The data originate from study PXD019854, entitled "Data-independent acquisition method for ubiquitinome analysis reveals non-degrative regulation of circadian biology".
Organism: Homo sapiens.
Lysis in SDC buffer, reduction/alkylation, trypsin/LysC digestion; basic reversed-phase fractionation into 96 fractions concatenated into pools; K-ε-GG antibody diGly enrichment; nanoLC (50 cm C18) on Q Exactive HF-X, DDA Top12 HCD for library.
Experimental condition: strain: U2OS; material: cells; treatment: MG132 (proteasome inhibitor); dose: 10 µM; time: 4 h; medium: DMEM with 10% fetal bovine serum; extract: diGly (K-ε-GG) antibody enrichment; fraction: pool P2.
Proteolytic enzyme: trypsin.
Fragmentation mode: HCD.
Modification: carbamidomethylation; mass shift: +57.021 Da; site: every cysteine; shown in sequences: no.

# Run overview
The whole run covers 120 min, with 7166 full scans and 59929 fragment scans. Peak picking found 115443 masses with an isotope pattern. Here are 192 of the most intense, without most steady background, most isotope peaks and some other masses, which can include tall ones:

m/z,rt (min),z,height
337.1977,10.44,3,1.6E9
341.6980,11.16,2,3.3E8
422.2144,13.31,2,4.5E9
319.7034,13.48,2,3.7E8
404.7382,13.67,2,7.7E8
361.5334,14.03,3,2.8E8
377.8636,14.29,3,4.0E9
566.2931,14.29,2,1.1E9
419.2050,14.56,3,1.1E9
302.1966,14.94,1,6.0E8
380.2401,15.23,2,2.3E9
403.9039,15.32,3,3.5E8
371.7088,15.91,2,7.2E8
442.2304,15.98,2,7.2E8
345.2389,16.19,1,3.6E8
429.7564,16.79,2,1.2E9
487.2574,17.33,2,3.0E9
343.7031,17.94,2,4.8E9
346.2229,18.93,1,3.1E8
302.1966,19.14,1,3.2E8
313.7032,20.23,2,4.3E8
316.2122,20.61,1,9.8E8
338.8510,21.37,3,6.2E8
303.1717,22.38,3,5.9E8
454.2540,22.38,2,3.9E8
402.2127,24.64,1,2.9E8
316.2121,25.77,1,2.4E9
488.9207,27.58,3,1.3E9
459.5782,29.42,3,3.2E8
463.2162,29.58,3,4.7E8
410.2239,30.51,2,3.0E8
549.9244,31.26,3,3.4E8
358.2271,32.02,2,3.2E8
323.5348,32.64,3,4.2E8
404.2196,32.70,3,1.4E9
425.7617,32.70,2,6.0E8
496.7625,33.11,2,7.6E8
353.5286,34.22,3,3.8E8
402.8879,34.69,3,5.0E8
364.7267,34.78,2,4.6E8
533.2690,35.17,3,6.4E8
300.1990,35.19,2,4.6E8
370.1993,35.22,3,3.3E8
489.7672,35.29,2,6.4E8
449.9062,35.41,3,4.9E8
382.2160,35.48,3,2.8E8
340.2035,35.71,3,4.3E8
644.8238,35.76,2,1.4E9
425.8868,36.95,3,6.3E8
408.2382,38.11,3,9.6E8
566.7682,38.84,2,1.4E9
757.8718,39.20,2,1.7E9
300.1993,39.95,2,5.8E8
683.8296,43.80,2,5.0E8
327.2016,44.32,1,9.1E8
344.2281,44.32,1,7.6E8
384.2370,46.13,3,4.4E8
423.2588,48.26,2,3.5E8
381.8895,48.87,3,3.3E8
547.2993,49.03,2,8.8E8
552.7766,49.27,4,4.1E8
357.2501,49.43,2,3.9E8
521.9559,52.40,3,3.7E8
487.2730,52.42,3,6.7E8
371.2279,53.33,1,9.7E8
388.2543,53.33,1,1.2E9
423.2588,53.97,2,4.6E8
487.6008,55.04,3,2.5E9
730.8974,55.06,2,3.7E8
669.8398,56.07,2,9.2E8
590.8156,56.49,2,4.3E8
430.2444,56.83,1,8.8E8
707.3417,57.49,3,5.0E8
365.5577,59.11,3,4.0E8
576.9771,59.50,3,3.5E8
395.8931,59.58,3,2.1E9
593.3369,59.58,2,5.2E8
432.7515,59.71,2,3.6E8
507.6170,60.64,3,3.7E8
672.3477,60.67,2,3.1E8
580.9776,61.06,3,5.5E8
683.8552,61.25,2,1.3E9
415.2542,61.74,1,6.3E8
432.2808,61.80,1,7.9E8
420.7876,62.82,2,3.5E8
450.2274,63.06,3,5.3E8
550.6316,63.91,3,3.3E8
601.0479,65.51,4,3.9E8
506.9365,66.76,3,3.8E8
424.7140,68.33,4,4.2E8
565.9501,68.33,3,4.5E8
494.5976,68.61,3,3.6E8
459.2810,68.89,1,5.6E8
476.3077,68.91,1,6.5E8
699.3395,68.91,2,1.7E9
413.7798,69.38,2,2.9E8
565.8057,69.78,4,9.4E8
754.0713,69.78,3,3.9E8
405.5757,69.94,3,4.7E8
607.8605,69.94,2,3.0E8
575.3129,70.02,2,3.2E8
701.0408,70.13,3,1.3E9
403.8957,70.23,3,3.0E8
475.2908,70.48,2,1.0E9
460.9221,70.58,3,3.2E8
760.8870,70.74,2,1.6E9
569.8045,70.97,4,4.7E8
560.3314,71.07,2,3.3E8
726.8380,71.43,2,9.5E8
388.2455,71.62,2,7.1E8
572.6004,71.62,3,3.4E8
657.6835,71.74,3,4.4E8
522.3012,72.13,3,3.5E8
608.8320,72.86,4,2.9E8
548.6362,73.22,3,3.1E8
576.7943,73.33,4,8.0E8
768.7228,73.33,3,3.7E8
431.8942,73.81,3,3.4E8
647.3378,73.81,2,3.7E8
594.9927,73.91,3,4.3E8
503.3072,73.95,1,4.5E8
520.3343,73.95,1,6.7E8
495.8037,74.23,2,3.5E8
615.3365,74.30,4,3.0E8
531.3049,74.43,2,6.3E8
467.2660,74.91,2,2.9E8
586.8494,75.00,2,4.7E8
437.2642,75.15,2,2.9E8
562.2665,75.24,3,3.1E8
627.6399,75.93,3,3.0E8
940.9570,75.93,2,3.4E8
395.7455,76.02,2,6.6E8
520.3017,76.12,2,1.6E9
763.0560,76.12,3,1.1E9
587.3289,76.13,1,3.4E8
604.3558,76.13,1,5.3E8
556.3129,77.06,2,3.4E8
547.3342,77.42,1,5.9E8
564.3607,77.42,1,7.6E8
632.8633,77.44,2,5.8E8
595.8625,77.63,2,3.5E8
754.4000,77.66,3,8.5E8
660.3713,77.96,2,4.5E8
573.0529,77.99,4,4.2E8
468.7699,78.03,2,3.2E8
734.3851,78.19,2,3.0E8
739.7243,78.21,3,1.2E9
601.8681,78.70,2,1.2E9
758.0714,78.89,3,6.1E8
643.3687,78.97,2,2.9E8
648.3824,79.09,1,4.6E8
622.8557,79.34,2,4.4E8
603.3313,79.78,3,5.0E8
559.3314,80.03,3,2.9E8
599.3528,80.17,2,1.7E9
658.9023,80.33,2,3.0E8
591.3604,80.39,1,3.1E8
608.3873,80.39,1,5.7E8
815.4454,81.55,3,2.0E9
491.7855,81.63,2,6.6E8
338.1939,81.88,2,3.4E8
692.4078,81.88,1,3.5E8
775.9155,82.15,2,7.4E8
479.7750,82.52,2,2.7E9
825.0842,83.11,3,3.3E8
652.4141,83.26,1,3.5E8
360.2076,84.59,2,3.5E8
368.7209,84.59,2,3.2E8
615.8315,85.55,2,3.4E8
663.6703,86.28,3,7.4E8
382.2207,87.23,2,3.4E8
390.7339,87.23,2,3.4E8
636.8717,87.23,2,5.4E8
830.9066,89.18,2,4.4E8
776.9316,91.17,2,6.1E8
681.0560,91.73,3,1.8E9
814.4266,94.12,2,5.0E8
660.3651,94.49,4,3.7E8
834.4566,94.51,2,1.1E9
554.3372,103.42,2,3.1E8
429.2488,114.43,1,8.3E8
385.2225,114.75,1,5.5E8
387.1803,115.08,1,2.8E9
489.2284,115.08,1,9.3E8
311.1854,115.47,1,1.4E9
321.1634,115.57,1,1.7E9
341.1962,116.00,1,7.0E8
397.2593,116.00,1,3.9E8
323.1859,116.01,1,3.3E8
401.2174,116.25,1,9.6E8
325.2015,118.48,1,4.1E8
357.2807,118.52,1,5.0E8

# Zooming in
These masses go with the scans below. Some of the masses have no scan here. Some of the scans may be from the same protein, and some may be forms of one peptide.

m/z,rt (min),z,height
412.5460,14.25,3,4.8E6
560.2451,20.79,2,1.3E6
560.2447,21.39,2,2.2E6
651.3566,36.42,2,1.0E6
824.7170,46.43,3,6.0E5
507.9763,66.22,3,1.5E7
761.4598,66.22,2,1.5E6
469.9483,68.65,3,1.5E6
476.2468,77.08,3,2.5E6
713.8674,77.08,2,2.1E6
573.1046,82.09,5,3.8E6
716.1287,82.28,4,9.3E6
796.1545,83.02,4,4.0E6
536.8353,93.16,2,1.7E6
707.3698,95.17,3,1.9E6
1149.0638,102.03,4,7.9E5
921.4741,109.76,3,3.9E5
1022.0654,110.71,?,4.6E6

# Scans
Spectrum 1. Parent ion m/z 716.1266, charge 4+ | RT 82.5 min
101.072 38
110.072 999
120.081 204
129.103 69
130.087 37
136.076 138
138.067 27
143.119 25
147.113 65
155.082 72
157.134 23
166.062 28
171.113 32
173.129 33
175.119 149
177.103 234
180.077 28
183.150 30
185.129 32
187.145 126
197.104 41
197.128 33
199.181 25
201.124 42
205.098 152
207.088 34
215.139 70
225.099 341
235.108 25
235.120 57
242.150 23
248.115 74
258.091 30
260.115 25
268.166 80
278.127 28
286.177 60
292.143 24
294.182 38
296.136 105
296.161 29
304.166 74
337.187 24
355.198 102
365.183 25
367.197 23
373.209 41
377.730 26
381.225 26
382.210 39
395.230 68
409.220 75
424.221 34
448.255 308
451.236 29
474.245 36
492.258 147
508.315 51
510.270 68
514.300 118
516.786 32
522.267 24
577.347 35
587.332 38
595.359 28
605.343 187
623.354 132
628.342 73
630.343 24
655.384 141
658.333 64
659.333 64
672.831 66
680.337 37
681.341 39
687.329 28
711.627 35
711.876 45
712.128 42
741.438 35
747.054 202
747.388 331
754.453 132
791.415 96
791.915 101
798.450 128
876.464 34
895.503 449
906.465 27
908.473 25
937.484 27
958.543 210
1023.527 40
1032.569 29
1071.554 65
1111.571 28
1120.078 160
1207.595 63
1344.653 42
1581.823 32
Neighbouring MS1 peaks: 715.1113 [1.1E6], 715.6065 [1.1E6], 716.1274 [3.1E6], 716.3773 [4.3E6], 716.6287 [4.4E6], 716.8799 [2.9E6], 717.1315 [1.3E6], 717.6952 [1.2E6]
Putative peptide: HSALTIPPTAGPHPFASFHPGLNPLER
P(correct): 0.99
From: Arginine-glutamic acid dipeptide repeats protein (RERE, Q9P2R6)
Matched peaks: imm. H = 110.07, imm. F = 120.08, int. GL-CO = 143.12, int. GP = 155.08, int. AL-CO = 157.13, int. GL = 171.11, y1 = 175.12, int. AL = 185.13, int. LT-CO = 187.15, a2 = 197.10, int. LT-H2O = 197.13, b2-H2O = 207.09, int. LT = 215.14, b2 = 225.10, int. SF = 235.11, int. PH = 235.12, int. PGL = 268.17, b3-H2O = 278.13, int. ALT = 286.18, int. GPH = 292.14, b3 = 296.14, int. PPT = 296.16, y2 = 304.17, int. PPTA = 367.20, int. SALT = 373.21, a4 = 381.23, int. PGLN = 382.21, b4 = 409.22, int. PPTAG = 424.22, y8++ = 448.26, b5-H2O = 492.26, b5 = 510.27, y4 = 514.30, y9++ = 516.79, a6 = 595.36, b6-H2O = 605.34, b6 = 623.35, y5 = 628.34, int. PFASFH = 687.33, parent-H2O++++ = 711.63, parent-NH3++++ = 711.88, parent-NH3++++ M+1 = 712.13, y21+++ = 747.05, y21+++ M+1 = 747.39, y14++ = 791.42, y14++ M+1 = 791.92, y7 = 798.45, y8 = 895.50, b18-H2O++ = 906.47, y16++ = 908.47, b20-H2O++ = 1023.53, y9 = 1032.57, y20++ = 1071.55, y21-NH3++ = 1111.57, y21++ = 1120.08, y14 = 1581.82

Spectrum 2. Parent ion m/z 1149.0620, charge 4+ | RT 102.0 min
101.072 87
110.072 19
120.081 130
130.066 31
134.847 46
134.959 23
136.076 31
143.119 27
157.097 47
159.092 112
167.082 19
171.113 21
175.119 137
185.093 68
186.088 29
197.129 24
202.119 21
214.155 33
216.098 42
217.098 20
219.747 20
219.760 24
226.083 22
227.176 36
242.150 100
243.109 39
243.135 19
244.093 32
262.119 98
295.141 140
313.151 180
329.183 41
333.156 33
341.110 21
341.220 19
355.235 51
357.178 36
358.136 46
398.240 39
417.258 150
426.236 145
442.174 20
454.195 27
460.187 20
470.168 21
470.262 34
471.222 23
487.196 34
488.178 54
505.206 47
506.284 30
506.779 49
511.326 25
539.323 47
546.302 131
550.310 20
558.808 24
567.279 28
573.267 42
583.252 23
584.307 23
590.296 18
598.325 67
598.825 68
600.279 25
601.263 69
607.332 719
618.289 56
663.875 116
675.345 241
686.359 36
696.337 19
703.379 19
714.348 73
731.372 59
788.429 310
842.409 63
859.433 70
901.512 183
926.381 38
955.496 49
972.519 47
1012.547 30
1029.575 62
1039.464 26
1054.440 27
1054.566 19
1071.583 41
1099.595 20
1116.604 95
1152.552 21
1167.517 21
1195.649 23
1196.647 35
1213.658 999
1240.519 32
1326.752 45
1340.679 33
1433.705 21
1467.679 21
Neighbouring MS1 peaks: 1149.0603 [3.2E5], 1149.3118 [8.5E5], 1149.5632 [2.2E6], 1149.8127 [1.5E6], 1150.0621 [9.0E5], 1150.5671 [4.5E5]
Putative peptide: FNAGDLLQIVNQDDANWWQACHVEGGSAGLIPSQLLEEK(+114.04)R
P(correct): 0.90
From: MAGUK p55 subfamily member 2 (MPP2, Q14168)
Matched peaks: imm. Q = 101.07, imm. H = 110.07, imm. F = 120.08, int. GL-CO = 143.12, int. PS-CO = 157.10, imm. W = 159.09, int. PS-H2O = 167.08, int. GL = 171.11, y1 = 175.12, int. PS = 185.09, int. NA = 186.09, int. LQ-CO = 214.16, int. SQ = 216.10, int. LL = 227.18, int. LQ = 242.15, int. NQ = 243.11, int. LE = 243.14, int. QD = 244.09, b2 = 262.12, int. PSQ-H2O = 295.14, int. PSQ = 313.15, int. SQL = 329.18, b3 = 333.16, int. QIV = 341.22, int. LLQ = 355.24, int. AGDL = 357.18, int. NQD = 358.14, y2 = 417.26, int. IPSQ = 426.24, int. DLLQ = 470.26, b5-H2O = 487.20, b5-NH3 = 488.18, b5 = 505.21, y7-H2O++ = 506.28, y7-NH3++ = 506.78, int. PSQLL = 539.32, y3 = 546.30, y8++ = 558.81, a6 = 590.30, y9-H2O++ = 598.33, y9-NH3++ = 598.83, b6-H2O = 600.28, b6-NH3 = 601.26, y9++ = 607.33, b6 = 618.29, y10++ = 663.88, y4 = 675.35, a7 = 703.38, b7-NH3 = 714.35, b7 = 731.37, y5 = 788.43, b8-NH3 = 842.41, b8 = 859.43, y6 = 901.51, b9-NH3 = 955.50, b9 = 972.52, y7-NH3 = 1012.55, y7 = 1029.58, b10-NH3 = 1054.57, b10 = 1071.58, y8 = 1116.60, y9-H2O = 1195.65, y9 = 1213.66, y10 = 1326.75

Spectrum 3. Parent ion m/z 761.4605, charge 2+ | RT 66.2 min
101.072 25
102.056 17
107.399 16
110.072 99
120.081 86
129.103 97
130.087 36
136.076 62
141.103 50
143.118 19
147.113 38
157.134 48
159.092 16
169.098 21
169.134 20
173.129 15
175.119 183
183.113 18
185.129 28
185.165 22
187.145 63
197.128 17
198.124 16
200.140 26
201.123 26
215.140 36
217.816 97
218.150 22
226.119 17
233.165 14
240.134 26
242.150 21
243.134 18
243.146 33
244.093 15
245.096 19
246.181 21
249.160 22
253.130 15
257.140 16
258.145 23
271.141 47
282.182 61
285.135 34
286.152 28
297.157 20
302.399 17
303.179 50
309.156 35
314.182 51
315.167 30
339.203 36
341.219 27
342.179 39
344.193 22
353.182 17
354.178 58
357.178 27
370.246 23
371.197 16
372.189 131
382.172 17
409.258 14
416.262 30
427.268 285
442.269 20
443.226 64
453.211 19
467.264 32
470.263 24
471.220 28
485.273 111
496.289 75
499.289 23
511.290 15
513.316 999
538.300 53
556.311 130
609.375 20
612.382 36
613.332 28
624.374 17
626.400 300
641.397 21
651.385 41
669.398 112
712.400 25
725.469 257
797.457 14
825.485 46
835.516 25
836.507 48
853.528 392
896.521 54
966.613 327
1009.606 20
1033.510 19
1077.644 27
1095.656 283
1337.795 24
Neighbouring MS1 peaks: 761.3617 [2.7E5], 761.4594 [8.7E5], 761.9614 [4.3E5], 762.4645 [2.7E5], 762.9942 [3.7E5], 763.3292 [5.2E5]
Putative peptide: IAK(+114.04)EIQVIPLQR
P(correct): 0.99
From: Inositol monophosphatase 1 (IMPA1, P29218)
Matched peaks: imm. Q = 101.07, imm. E = 102.06, a2 = 157.13, y1 = 175.12, b2 = 185.13, int. EI-CO = 215.14, int. IQ = 242.15, int. EI = 243.13, y2-NH3 = 286.15, y2 = 303.18, int. AK(+114.04) = 314.18, int. PLQ = 339.20, int. IQV = 341.22, int. K(+114.04)E-CO = 344.19, int. EIQ-H2O = 353.18, int. K(+114.04)E-H2O = 354.18, int. EIQ = 371.20, int. K(+114.04)E = 372.19, b3-H2O = 409.26, y3 = 416.26, b3 = 427.27, int. AK(+114.04)E = 443.23, int. K(+114.04)EI-H2O = 467.26, int. EIQV = 470.26, int. K(+114.04)EI = 485.27, y4-NH3 = 496.29, y4 = 513.32, b4-H2O = 538.30, b4 = 556.31, y5-NH3 = 609.38, int. K(+114.04)EIQ = 613.33, y5 = 626.40, a5 = 641.40, b5-H2O = 651.39, b5 = 669.40, y6 = 725.47, b6 = 797.46, y7-NH3 = 836.51, y7 = 853.53, b7 = 896.52, y8 = 966.61, b8 = 1009.61, y9-H2O = 1077.64, y9 = 1095.66, y10 = 1337.80

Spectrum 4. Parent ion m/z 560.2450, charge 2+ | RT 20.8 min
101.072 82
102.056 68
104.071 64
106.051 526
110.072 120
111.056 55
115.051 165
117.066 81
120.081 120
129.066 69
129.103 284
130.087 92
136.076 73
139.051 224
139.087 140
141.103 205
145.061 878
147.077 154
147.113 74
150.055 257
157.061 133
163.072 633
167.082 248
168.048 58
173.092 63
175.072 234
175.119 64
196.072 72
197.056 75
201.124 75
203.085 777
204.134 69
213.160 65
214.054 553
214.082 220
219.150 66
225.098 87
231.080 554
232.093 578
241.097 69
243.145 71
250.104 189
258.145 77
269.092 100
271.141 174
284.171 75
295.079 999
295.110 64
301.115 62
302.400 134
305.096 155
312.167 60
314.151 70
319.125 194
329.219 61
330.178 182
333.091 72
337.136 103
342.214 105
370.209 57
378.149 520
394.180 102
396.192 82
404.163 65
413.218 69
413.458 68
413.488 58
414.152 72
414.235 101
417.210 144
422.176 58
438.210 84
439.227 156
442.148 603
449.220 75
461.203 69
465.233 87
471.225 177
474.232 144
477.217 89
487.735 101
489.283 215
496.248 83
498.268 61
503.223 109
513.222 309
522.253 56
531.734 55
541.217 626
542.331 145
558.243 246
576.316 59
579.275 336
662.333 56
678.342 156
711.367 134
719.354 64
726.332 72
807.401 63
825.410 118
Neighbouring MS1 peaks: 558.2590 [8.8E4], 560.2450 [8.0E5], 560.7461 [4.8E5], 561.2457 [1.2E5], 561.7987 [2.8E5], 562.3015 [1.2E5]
Putative peptide: M(+15.99)M(+15.99)FVK(+114.04)SSGS
P(correct): 0.99
From: Small acidic protein (SMAP, O00193)
Matched peaks: y1 = 106.05, imm. F = 120.08, y2-H2O = 145.06, y2 = 163.07, b2-CH4SO = 231.08, y3-H2O = 232.09, y3 = 250.10, b2 = 295.08, y4-H2O = 319.13, y4 = 337.14, b3-CH4SO = 378.15, int. M(+15.99)FV = 394.18, a3 = 414.15, int. K(+114.04)SS = 417.21, b3 = 442.15, int. K(+114.04)SSG = 474.23, b4-CH4SO = 477.22, int. FVK(+114.04) = 489.28, a4 = 513.22, b4 = 541.22, int. FVK(+114.04)S = 576.32, y5 = 579.28, y6 = 678.34, b5-CH4SO = 719.35, y7-H2O = 807.40, y7 = 825.41

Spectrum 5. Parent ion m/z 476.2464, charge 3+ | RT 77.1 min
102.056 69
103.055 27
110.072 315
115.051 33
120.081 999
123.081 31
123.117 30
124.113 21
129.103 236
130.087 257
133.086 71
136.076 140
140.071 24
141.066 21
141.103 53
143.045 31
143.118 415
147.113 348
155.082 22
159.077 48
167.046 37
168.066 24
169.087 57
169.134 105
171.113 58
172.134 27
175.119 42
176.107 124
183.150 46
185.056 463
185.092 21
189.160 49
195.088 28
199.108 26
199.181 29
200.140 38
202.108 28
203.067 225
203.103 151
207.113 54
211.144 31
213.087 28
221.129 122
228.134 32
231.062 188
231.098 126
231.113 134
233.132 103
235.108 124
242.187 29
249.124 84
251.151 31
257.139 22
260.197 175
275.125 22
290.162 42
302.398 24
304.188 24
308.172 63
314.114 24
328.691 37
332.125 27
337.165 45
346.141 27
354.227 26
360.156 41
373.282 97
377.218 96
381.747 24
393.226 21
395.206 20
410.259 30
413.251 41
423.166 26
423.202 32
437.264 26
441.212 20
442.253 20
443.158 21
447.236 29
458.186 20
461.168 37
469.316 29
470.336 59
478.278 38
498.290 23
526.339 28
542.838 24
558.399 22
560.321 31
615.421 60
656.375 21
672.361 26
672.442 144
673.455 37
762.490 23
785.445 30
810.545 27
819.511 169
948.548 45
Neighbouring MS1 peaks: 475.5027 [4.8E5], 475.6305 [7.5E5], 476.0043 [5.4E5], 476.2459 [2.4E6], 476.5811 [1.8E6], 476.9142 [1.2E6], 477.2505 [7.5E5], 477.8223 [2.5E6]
Putative peptide: DDFTEFGK(+114.04)LLK
P(correct): 0.99
From: Eukaryotic translation initiation factor 3 subunit J (EIF3J, O75822)
Matched peaks: imm. E = 102.06, imm. F = 120.08, y1-H2O = 129.10, y1-NH3 = 130.09, y1 = 147.11, a2 = 203.07, b2 = 231.06, y2-H2O = 242.19, y2 = 260.20, y3 = 373.28, y6++ = 410.26, int. GK(+114.04)L = 413.25, int. FGK(+114.04) = 447.24, b4-H2O = 461.17, int. K(+114.04)LL = 469.32, int. GK(+114.04)LL = 526.34, int. FGK(+114.04)L = 560.32, y4 = 615.42, y5 = 672.44, y6 = 819.51, y7 = 948.55
Probably mixed in: GIGIHHGGLLPILK/3 at m/z 475.63, with b2 = 171.11, b3 = 228.13, y4 = 470.34, b5 = 478.28, b7 = 672.36, y8 = 810.55

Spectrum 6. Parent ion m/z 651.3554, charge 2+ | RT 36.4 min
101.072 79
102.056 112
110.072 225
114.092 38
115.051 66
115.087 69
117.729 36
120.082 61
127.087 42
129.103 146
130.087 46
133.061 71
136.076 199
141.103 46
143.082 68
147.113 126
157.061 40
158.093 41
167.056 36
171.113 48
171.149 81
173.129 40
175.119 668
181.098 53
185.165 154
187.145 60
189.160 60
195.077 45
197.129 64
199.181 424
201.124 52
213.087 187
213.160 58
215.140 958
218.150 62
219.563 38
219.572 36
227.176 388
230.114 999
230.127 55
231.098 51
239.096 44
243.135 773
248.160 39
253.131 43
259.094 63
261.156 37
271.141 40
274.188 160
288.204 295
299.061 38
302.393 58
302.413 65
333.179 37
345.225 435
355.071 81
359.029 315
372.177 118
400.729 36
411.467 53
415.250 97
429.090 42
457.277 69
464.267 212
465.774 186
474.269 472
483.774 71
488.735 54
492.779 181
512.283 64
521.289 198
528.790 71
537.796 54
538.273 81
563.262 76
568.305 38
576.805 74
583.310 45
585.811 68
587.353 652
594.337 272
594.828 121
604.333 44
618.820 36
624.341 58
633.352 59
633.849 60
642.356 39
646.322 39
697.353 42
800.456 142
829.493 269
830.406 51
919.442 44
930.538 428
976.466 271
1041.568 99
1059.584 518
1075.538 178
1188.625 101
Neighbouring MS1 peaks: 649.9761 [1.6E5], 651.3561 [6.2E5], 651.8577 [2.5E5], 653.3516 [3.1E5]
Putative peptide: LEETK(+114.04)LEAVR
P(correct): 0.99
From: MAGUK p55 subfamily member 2 (MPP2, Q14168)
Matched peaks: imm. E = 102.06, y1-NH3 = 158.09, int. AV = 171.11, y1 = 175.12, int. ET-H2O = 213.09, a2 = 215.14, int. ET = 231.10, b2 = 243.14, int. EE = 259.09, y2 = 274.19, y3 = 345.23, b3 = 372.18, y6++ = 415.25, int. TK(+114.04)L = 457.28, y7++ = 465.77, y4 = 474.27, y8-H2O++ = 521.29, y9-H2O++ = 585.81, y5 = 587.35, parent-H2O++ = 642.36, b5-H2O = 697.35, y6 = 829.49, y7 = 930.54, y8-H2O = 1041.57, y8 = 1059.58, y9 = 1188.63

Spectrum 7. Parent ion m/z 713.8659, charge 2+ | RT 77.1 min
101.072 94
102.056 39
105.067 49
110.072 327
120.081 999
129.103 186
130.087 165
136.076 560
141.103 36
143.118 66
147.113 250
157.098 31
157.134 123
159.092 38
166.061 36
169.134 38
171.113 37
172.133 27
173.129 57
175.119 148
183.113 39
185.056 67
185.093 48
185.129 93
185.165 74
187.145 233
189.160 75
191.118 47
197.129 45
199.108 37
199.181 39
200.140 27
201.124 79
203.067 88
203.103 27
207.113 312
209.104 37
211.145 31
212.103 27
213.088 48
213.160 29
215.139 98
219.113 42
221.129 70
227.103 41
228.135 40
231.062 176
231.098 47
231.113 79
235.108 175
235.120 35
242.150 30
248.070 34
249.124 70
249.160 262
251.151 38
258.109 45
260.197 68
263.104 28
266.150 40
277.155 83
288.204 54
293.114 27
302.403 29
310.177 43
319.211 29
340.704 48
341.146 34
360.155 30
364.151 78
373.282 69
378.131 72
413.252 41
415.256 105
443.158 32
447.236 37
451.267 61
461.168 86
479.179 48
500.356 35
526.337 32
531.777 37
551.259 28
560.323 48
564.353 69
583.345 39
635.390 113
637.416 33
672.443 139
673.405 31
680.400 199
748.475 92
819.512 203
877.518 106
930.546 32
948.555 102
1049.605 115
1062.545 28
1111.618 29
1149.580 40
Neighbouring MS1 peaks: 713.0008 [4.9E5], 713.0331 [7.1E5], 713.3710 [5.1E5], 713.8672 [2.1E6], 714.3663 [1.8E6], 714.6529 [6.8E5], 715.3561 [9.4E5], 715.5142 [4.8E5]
Same neutral mass as scan 5, in a different charge state and at about the same time. Recurring here: that scan's b2, y1, y2, y3, y5, y6 and y7.
Putative peptide: DDFTEFGK(+114.04)LLK
P(correct): 0.99
From: Eukaryotic translation initiation factor 3 subunit J (EIF3J, O75822)
Matched peaks: imm. E = 102.06, imm. F = 120.08, y1-H2O = 129.10, y1-NH3 = 130.09, y1 = 147.11, a2 = 203.07, b2 = 231.06, y2 = 260.20, int. DFT = 364.15, y3 = 373.28, b3 = 378.13, int. GK(+114.04)L = 413.25, int. FGK(+114.04) = 447.24, b4-H2O = 461.17, b4 = 479.18, int. GK(+114.04)LL = 526.34, int. FGK(+114.04)L = 560.32, y5 = 672.44, y6 = 819.51, y7-H2O = 930.55, y7 = 948.56, y8 = 1049.61

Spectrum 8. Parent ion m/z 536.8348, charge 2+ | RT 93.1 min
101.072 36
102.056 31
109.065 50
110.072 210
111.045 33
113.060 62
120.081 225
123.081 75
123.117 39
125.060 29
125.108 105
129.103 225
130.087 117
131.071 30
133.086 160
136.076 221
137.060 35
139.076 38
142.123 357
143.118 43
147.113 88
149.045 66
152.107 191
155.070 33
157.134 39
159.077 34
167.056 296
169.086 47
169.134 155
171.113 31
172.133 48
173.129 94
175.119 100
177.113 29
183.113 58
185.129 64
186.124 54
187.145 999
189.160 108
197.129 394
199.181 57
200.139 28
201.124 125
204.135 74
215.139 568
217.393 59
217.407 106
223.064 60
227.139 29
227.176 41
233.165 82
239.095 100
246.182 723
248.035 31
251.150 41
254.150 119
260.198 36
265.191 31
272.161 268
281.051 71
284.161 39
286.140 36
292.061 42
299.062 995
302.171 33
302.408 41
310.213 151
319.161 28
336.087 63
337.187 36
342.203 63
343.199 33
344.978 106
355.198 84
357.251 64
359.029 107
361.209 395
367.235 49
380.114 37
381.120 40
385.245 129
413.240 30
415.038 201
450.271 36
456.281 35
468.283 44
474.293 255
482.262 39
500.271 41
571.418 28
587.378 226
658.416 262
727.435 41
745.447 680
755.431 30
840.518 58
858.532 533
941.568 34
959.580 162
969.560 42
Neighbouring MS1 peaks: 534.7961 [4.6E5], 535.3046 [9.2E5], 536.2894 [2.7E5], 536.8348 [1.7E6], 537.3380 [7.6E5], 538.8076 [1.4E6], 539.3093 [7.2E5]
Putative peptide: no reliable match

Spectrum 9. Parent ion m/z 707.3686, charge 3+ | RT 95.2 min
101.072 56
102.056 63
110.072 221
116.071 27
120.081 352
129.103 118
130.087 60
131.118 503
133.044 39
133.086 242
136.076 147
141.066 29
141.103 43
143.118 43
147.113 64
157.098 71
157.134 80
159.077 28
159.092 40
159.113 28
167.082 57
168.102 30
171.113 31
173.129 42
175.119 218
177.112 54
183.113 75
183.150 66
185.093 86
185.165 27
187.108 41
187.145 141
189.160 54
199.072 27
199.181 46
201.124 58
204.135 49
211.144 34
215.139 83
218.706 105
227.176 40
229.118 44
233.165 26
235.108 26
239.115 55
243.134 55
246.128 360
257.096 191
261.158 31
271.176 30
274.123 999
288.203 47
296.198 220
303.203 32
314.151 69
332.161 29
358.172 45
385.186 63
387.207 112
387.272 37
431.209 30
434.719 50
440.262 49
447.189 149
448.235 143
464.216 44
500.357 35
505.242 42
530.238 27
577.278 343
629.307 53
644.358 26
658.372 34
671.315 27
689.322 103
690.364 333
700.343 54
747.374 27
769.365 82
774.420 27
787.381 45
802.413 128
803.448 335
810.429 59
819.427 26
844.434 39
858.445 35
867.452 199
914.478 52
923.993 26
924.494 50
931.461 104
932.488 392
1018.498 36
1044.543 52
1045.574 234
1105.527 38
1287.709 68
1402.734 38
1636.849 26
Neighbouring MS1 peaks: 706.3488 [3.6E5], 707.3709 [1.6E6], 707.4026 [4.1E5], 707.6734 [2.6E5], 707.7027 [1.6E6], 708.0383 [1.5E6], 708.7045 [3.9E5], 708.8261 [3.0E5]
Putative peptide: LCLPSFDK(+114.04)LELLECIR
P(correct): 0.99
From: Branched-chain-amino-acid aminotransferase, mitochondrial (BCAT2, O15382)
Matched peaks: imm. E = 102.06, imm. F = 120.08, imm. C(cam) = 133.04, int. PS-CO = 157.10, int. PS-H2O = 167.08, y1 = 175.12, int. LP-CO = 183.15, int. PS = 185.09, int. LL-CO = 199.18, int. LP = 211.14, int. LE-CO = 215.14, int. LL = 227.18, int. SF = 235.11, int. LE = 243.13, a2 = 246.13, y2-NH3 = 271.18, b2 = 274.12, y2 = 288.20, int. PSF-H2O = 314.15, int. PSF = 332.16, int. DK(+114.04) = 358.17, b3 = 387.21, y3-NH3 = 431.21, int. PSFD = 447.19, y3 = 448.24, int. FDK(+114.04) = 505.24, y4 = 577.28, y9++ = 644.36, int. PSFDK(+114.04) = 689.32, y5 = 690.36, int. PSFDK(+114.04)L = 802.41, y6 = 803.45, y13-H2O++ = 858.45, y13++ = 867.45, y7-H2O = 914.48, y14++ = 923.99, y14++ M+1 = 924.49, y7 = 932.49, y8 = 1045.57, y9 = 1287.71, y10 = 1402.73, y12 = 1636.85

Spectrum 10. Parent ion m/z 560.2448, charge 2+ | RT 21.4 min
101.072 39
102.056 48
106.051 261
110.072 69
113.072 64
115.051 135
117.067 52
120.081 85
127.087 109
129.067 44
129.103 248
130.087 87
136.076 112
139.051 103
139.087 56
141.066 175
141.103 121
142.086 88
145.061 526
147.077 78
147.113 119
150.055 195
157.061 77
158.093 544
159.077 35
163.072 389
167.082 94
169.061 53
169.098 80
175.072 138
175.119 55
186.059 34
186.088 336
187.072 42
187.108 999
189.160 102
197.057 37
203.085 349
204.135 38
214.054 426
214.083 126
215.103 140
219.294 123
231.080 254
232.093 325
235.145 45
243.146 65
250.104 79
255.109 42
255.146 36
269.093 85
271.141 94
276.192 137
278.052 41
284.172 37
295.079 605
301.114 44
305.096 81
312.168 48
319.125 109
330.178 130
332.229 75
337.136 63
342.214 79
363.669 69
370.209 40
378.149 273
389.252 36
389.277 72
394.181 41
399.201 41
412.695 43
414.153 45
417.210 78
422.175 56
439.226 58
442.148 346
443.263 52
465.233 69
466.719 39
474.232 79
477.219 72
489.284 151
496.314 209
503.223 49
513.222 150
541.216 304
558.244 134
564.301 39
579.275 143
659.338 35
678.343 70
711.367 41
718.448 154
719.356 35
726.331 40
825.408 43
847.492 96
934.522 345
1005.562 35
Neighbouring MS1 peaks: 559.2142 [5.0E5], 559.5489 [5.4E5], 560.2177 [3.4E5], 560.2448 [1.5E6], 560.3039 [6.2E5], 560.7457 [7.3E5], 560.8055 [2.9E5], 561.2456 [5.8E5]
The same precursor as scan 4. Shared peaks include scan 4's b4, y1, y2, y3, y4, y5, y6 and y7.
Putative peptide: M(+15.99)M(+15.99)FVK(+114.04)SSGS
P(correct): 0.99
From: Small acidic protein (SMAP, O00193)
Matched peaks: y1 = 106.05, imm. F = 120.08, y2-H2O = 145.06, y2 = 163.07, b2-CH4SO = 231.08, y3-H2O = 232.09, y3 = 250.10, b2 = 295.08, y4-H2O = 319.13, y4 = 337.14, b3-CH4SO = 378.15, int. M(+15.99)FV = 394.18, int. K(+114.04)SS-H2O = 399.20, a3 = 414.15, int. K(+114.04)SS = 417.21, b3 = 442.15, int. K(+114.04)SSG = 474.23, b4-CH4SO = 477.22, int. FVK(+114.04) = 489.28, a4 = 513.22, b4 = 541.22, y5 = 579.28, y6 = 678.34, b5-CH4SO = 719.36, y7 = 825.41

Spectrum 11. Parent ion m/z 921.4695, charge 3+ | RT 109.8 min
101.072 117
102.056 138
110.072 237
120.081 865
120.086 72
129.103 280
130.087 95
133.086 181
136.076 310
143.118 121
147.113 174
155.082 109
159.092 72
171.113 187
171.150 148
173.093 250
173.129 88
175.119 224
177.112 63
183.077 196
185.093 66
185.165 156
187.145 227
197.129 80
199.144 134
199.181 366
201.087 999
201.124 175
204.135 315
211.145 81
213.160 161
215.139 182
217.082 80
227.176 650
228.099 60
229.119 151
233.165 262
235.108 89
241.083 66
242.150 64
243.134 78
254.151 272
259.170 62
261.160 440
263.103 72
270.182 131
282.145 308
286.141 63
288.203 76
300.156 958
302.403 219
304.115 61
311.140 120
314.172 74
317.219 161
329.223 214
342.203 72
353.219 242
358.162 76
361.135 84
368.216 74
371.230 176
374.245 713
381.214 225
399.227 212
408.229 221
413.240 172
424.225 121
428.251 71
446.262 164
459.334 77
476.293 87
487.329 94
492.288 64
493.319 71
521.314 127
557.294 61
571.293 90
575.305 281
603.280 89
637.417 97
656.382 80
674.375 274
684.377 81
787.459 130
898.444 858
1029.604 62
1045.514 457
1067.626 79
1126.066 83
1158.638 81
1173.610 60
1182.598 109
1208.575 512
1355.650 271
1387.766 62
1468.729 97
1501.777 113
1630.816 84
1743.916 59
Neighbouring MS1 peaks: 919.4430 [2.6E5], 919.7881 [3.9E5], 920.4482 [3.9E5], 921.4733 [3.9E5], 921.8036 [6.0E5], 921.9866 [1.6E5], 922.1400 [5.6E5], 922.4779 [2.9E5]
Putative peptide: EAVVLGSTDFLEDDIEK(+114.04)IVEELGK
P(correct): 0.99
From: Deubiquitinase DESI2 (DESI2, Q9BSY9)
Matched peaks: a1 = 102.06, imm. F = 120.08, y1-H2O = 129.10, y1-NH3 = 130.09, y1 = 147.11, a2 = 173.09, b2-H2O = 183.08, b2 = 201.09, y2 = 204.14, int. AVV = 270.18, b3-H2O = 282.15, b3 = 300.16, int. STD = 304.12, y3 = 317.22, int. IVE = 342.20, int. LED = 358.16, int. GSTD = 361.14, a4 = 371.23, b4-H2O = 381.21, b4 = 399.23, y4-H2O = 428.25, y4 = 446.26, y5-H2O = 557.29, y5 = 575.31, y6 = 674.38, y7 = 787.46, y8 = 1029.60, y17-NH3++ = 1045.51, y9 = 1158.64, y20++ = 1182.60, y12 = 1501.78, y13 = 1630.82, y14 = 1743.92
Probably mixed in: ILFLFYFPAAYYASR/2 at m/z 921.49, with y1 = 175.12, b2 = 227.18, b3 = 374.25, b4 = 487.33, y8 = 898.44, y10 = 1208.58, y11 = 1355.65, y12 = 1468.73

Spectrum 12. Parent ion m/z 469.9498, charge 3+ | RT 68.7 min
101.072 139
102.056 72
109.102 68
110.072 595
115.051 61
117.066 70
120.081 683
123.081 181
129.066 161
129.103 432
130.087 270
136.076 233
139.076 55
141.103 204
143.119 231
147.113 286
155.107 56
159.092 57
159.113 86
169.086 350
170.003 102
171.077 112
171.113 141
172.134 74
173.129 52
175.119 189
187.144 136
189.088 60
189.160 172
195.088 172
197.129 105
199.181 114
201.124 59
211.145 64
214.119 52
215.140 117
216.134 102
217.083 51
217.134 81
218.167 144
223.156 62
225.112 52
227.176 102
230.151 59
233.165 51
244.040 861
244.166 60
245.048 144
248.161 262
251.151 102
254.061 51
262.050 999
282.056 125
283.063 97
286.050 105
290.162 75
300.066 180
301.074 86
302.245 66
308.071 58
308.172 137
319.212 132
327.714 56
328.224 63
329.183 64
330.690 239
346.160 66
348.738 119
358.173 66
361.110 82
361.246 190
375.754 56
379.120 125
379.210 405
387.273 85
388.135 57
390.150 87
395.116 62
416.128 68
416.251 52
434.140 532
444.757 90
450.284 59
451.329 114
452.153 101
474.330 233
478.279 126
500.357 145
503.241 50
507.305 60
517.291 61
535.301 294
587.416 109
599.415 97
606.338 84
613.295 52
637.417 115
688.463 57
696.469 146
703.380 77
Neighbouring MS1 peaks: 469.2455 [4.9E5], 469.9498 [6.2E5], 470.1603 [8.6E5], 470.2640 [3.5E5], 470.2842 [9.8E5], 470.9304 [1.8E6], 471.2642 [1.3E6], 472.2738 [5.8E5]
Putative peptide: HGLAVGANTILLTK
P(correct): 0.99
From: Metal transporter CNNM4 (CNNM4, Q6P4Q7)
Matched peaks: imm. H = 110.07, y1-H2O = 129.10, y1-NH3 = 130.09, y1 = 147.11, b2 = 195.09, y2-H2O = 230.15, y2 = 248.16, b3-H2O = 290.16, b3 = 308.17, int. TIL = 328.22, int. NTI = 329.18, y3 = 361.25, b4 = 379.21, a5 = 450.28, y4 = 474.33, b5 = 478.28, a6 = 507.31, b6-H2O = 517.29, b6 = 535.30, y5 = 587.42, b7 = 606.34, y6 = 688.46

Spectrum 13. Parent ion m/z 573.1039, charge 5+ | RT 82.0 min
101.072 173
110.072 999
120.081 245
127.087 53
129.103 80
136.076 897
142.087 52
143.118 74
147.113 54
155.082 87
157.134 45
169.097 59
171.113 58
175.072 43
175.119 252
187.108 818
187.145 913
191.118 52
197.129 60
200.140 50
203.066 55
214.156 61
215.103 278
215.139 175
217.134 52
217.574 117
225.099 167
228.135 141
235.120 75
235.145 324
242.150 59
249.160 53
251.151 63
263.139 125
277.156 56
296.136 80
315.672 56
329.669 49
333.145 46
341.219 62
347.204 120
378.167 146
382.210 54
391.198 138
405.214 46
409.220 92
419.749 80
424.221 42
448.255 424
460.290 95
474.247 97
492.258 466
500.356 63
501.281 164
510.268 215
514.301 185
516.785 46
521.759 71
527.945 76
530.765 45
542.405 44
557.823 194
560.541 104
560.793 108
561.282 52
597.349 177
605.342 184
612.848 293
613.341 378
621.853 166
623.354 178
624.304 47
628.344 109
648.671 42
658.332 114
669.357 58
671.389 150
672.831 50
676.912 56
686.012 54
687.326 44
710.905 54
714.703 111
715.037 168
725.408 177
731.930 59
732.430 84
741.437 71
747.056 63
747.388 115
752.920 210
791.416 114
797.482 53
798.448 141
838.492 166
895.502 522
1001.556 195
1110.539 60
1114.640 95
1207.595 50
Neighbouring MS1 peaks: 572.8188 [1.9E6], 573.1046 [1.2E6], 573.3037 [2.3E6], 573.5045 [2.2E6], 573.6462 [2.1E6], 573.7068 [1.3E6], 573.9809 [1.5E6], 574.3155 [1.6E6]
Same neutral mass as scan 1, in a different charge state. Shared peaks include scan 1's y4, y5, y7, y8, y8++, y9++, y14++ and y21+++.
Putative peptide: HSALTIPPTAGPHPFASFHPGLNPLER
P(correct): 0.99
From: Arginine-glutamic acid dipeptide repeats protein (RERE, Q9P2R6)
Matched peaks: imm. H = 110.07, imm. F = 120.08, y1 = 175.12, b2 = 225.10, b3 = 296.14, int. PGLN = 382.21, b4 = 409.22, int. PPTAG = 424.22, y8++ = 448.26, b5-H2O = 492.26, b5 = 510.27, y4 = 514.30, y9++ = 516.79, y14+++ = 527.95, int. PTAGPH = 561.28, b6-H2O = 605.34, b6 = 623.35, y5 = 628.34, y18+++ = 648.67, y12++ = 669.36, int. PFASFH = 687.33, y20+++ = 714.70, y20+++ M+1 = 715.04, y21+++ = 747.06, y21+++ M+1 = 747.39, y14++ = 791.42, y7 = 798.45, y8 = 895.50

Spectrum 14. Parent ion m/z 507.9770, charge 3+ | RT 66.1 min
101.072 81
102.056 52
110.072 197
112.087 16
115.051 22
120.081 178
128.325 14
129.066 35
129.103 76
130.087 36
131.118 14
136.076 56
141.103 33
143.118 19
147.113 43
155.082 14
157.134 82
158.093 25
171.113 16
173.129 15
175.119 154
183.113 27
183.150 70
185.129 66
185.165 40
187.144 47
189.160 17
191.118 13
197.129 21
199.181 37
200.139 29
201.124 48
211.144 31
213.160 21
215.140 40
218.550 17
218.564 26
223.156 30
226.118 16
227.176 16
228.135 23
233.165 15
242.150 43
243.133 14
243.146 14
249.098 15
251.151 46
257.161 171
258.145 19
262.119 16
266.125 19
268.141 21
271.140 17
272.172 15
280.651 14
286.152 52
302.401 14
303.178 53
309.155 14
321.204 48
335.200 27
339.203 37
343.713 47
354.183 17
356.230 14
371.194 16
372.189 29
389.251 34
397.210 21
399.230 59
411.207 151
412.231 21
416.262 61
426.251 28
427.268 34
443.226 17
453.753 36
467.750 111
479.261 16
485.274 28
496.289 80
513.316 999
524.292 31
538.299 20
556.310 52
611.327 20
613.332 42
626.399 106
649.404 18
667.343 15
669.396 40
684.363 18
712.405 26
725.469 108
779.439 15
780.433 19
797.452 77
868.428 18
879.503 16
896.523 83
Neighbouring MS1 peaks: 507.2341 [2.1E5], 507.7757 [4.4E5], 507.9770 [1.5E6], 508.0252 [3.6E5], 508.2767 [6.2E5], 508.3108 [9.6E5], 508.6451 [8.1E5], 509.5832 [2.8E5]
The same neutral mass as scan 3, in a different charge state and at about the same time. Shared peaks include that scan's b6, b7, y1, y2, y3, y4, y5 and y6.
Putative peptide: IAK(+114.04)EIQVIPLQR
P(correct): 0.99
From: Inositol monophosphatase 1 (IMPA1, P29218)
Matched peaks: imm. Q = 101.07, imm. E = 102.06, imm. R-NH3 = 112.09, a2 = 157.13, y1-NH3 = 158.09, y1 = 175.12, int. IP-CO = 183.15, b2 = 185.13, int. VI-CO = 185.17, int. QV-CO = 200.14, int. IP = 211.14, int. VI = 213.16, int. EI-CO = 215.14, int. QV = 228.14, int. IQ = 242.15, int. EI = 243.13, y4++ = 257.16, y2-NH3 = 286.15, y2 = 303.18, b5++ = 335.20, int. PLQ = 339.20, int. EIQ = 371.19, int. K(+114.04)E = 372.19, b6++ = 399.23, y3 = 416.26, b3 = 427.27, int. AK(+114.04)E = 443.23, int. K(+114.04)EI = 485.27, y4-NH3 = 496.29, y4 = 513.32, b4-H2O = 538.30, b4 = 556.31, int. K(+114.04)EIQ = 613.33, y5 = 626.40, b5 = 669.40, y6 = 725.47, b6-H2O = 779.44, b6-NH3 = 780.43, b6 = 797.45, b7-NH3 = 879.50, b7 = 896.52

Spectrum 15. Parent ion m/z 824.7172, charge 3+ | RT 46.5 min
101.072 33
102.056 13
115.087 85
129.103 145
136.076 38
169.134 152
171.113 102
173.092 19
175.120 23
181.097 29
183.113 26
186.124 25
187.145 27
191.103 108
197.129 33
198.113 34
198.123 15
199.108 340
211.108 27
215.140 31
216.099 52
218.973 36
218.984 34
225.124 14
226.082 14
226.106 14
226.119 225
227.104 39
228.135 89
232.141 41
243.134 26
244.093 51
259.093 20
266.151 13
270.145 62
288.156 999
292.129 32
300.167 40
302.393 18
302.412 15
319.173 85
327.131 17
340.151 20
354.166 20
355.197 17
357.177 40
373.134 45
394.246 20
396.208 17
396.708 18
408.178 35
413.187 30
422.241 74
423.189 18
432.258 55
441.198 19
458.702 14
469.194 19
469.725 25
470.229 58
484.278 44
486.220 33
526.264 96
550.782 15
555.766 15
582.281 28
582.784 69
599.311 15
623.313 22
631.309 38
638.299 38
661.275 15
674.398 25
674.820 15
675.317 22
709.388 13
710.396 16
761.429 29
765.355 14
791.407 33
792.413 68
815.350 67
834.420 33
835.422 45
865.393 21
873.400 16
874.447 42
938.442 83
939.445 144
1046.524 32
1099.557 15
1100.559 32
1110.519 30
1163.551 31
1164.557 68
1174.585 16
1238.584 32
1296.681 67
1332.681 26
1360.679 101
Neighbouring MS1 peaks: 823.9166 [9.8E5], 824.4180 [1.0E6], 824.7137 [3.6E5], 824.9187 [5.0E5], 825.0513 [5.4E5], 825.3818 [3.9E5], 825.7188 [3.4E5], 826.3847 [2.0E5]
Putative peptide: INEELESQYQQSM(+15.99)DSK(+114.04)LSGR
P(correct): 0.90
From: Small acidic protein (SMAP, O00193)
Matched peaks: imm. Q = 101.07, imm. E = 102.06, imm. Y = 136.08, y1 = 175.12, b2-NH3 = 211.11, b2 = 228.14, y2 = 232.14, y3 = 319.17, b3-NH3 = 340.15, b3 = 357.18, y4 = 432.26, b4-NH3 = 469.19, b4 = 486.22, y9++ = 555.77, b5-NH3 = 582.28, b5 = 599.31, y5 = 674.40, y11-H2O++ = 674.82, y11-NH3++ = 675.32, y6 = 761.43, y12++ = 765.36, y9-CH4SO = 1046.52, y9 = 1110.52, y10-CH4SO = 1174.59, y10 = 1238.58

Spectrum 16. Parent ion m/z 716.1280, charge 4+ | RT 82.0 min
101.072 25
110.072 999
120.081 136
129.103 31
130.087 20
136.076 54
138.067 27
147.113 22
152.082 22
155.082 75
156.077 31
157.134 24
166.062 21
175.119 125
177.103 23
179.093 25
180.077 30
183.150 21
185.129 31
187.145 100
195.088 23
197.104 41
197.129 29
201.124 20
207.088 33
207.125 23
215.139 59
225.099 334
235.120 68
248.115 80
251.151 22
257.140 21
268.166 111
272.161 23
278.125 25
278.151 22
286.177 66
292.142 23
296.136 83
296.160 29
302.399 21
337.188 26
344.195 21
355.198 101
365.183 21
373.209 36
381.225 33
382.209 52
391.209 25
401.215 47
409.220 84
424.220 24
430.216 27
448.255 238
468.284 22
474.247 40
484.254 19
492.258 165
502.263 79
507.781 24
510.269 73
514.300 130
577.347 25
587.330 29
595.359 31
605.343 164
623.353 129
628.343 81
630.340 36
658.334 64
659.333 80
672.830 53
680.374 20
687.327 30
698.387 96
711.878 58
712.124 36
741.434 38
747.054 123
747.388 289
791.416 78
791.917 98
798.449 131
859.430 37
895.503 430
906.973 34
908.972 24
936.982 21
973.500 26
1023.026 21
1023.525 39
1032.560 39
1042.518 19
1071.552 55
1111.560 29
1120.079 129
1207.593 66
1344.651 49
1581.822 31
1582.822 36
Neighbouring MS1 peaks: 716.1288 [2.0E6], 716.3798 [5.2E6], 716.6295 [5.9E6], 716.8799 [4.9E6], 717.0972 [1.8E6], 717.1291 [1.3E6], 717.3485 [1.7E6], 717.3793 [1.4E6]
Same neutral mass as scan 13, at another charge and at about the same time. The peaks in common include that scan's y1, y4, y5, y7, y8, y8++, y14++ and y21+++.
Putative peptide: HSALTIPPTAGPHPFASFHPGLNPLER
P(correct): 0.99
From: Arginine-glutamic acid dipeptide repeats protein (RERE, Q9P2R6)
Matched peaks: imm. H = 110.07, imm. F = 120.08, int. GP = 155.08, int. AL-CO = 157.13, y1 = 175.12, int. AL = 185.13, int. LT-CO = 187.15, a2 = 197.10, int. LT-H2O = 197.13, b2-H2O = 207.09, int. PH-CO = 207.13, int. LT = 215.14, b2 = 225.10, int. PH = 235.12, int. PGL = 268.17, int. SAL = 272.16, b3-H2O = 278.13, int. PPT-H2O = 278.15, int. ALT = 286.18, int. GPH = 292.14, b3 = 296.14, int. PPT = 296.16, int. SALT = 373.21, a4 = 381.23, int. PGLN = 382.21, b4-H2O = 391.21, b4 = 409.22, int. PPTAG = 424.22, y8++ = 448.26, b5-H2O = 492.26, y9-H2O++ = 507.78, b5 = 510.27, y4 = 514.30, a6 = 595.36, b6-H2O = 605.34, b6 = 623.35, y5 = 628.34, int. PFASFH = 687.33, parent-NH3++++ = 711.88, parent-NH3++++ M+1 = 712.12, y6 = 741.43, y21+++ = 747.05, y21+++ M+1 = 747.39, y14++ = 791.42, y14++ M+1 = 791.92, y7 = 798.45, y8 = 895.50, y17++ = 936.98, y19++ = 1023.03, b20-H2O++ = 1023.53, y9 = 1032.56, y20++ = 1071.55, y21-NH3++ = 1111.56, y21++ = 1120.08, y14 = 1581.82, y14 M+1 = 1582.82

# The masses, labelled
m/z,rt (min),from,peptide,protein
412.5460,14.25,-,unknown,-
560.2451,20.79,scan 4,M(+15.99)M(+15.99)FVK(+114.04)SSGS,SMAP
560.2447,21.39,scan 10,M(+15.99)M(+15.99)FVK(+114.04)SSGS,SMAP
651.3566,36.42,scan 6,LEETK(+114.04)LEAVR,MPP2
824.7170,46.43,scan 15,INEELESQYQQSM(+15.99)DSK(+114.04)LSGR,SMAP
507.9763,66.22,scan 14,IAK(+114.04)EIQVIPLQR,IMPA1
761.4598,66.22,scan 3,IAK(+114.04)EIQVIPLQR,IMPA1
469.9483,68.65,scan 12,HGLAVGANTILLTK,CNNM4
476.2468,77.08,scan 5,DDFTEFGK(+114.04)LLK,EIF3J
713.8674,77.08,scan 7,DDFTEFGK(+114.04)LLK,EIF3J
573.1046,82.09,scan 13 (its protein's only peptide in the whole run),HSALTIPPTAGPHPFASFHPGLNPLER,RERE (rests on one peptide)
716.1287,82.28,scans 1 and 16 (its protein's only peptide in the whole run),HSALTIPPTAGPHPFASFHPGLNPLER,RERE (rests on one peptide)
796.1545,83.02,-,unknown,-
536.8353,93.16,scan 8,unknown,-
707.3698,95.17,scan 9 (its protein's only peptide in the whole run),LCLPSFDK(+114.04)LELLECIR,BCAT2 (rests on one peptide)
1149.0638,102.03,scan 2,FNAGDLLQIVNQDDANWWQACHVEGGSAGLIPSQLLEEK(+114.04)R,MPP2
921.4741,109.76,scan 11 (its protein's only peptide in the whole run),EAVVLGSTDFLEDDIEK(+114.04)IVEELGK,DESI2 (rests on one peptide)
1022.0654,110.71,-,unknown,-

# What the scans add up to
- Scans 2 and 6: 2 peptides of MAGUK p55 subfamily member 2 (MPP2, Q14168). These scans cover residues 79-88 and 277-316 of its 576 residues.
- Scans 4, 10 and 15: 2 peptides of Small acidic protein (SMAP, O00193). These scans cover residues 76-95 and 175-183 of its 183 residues.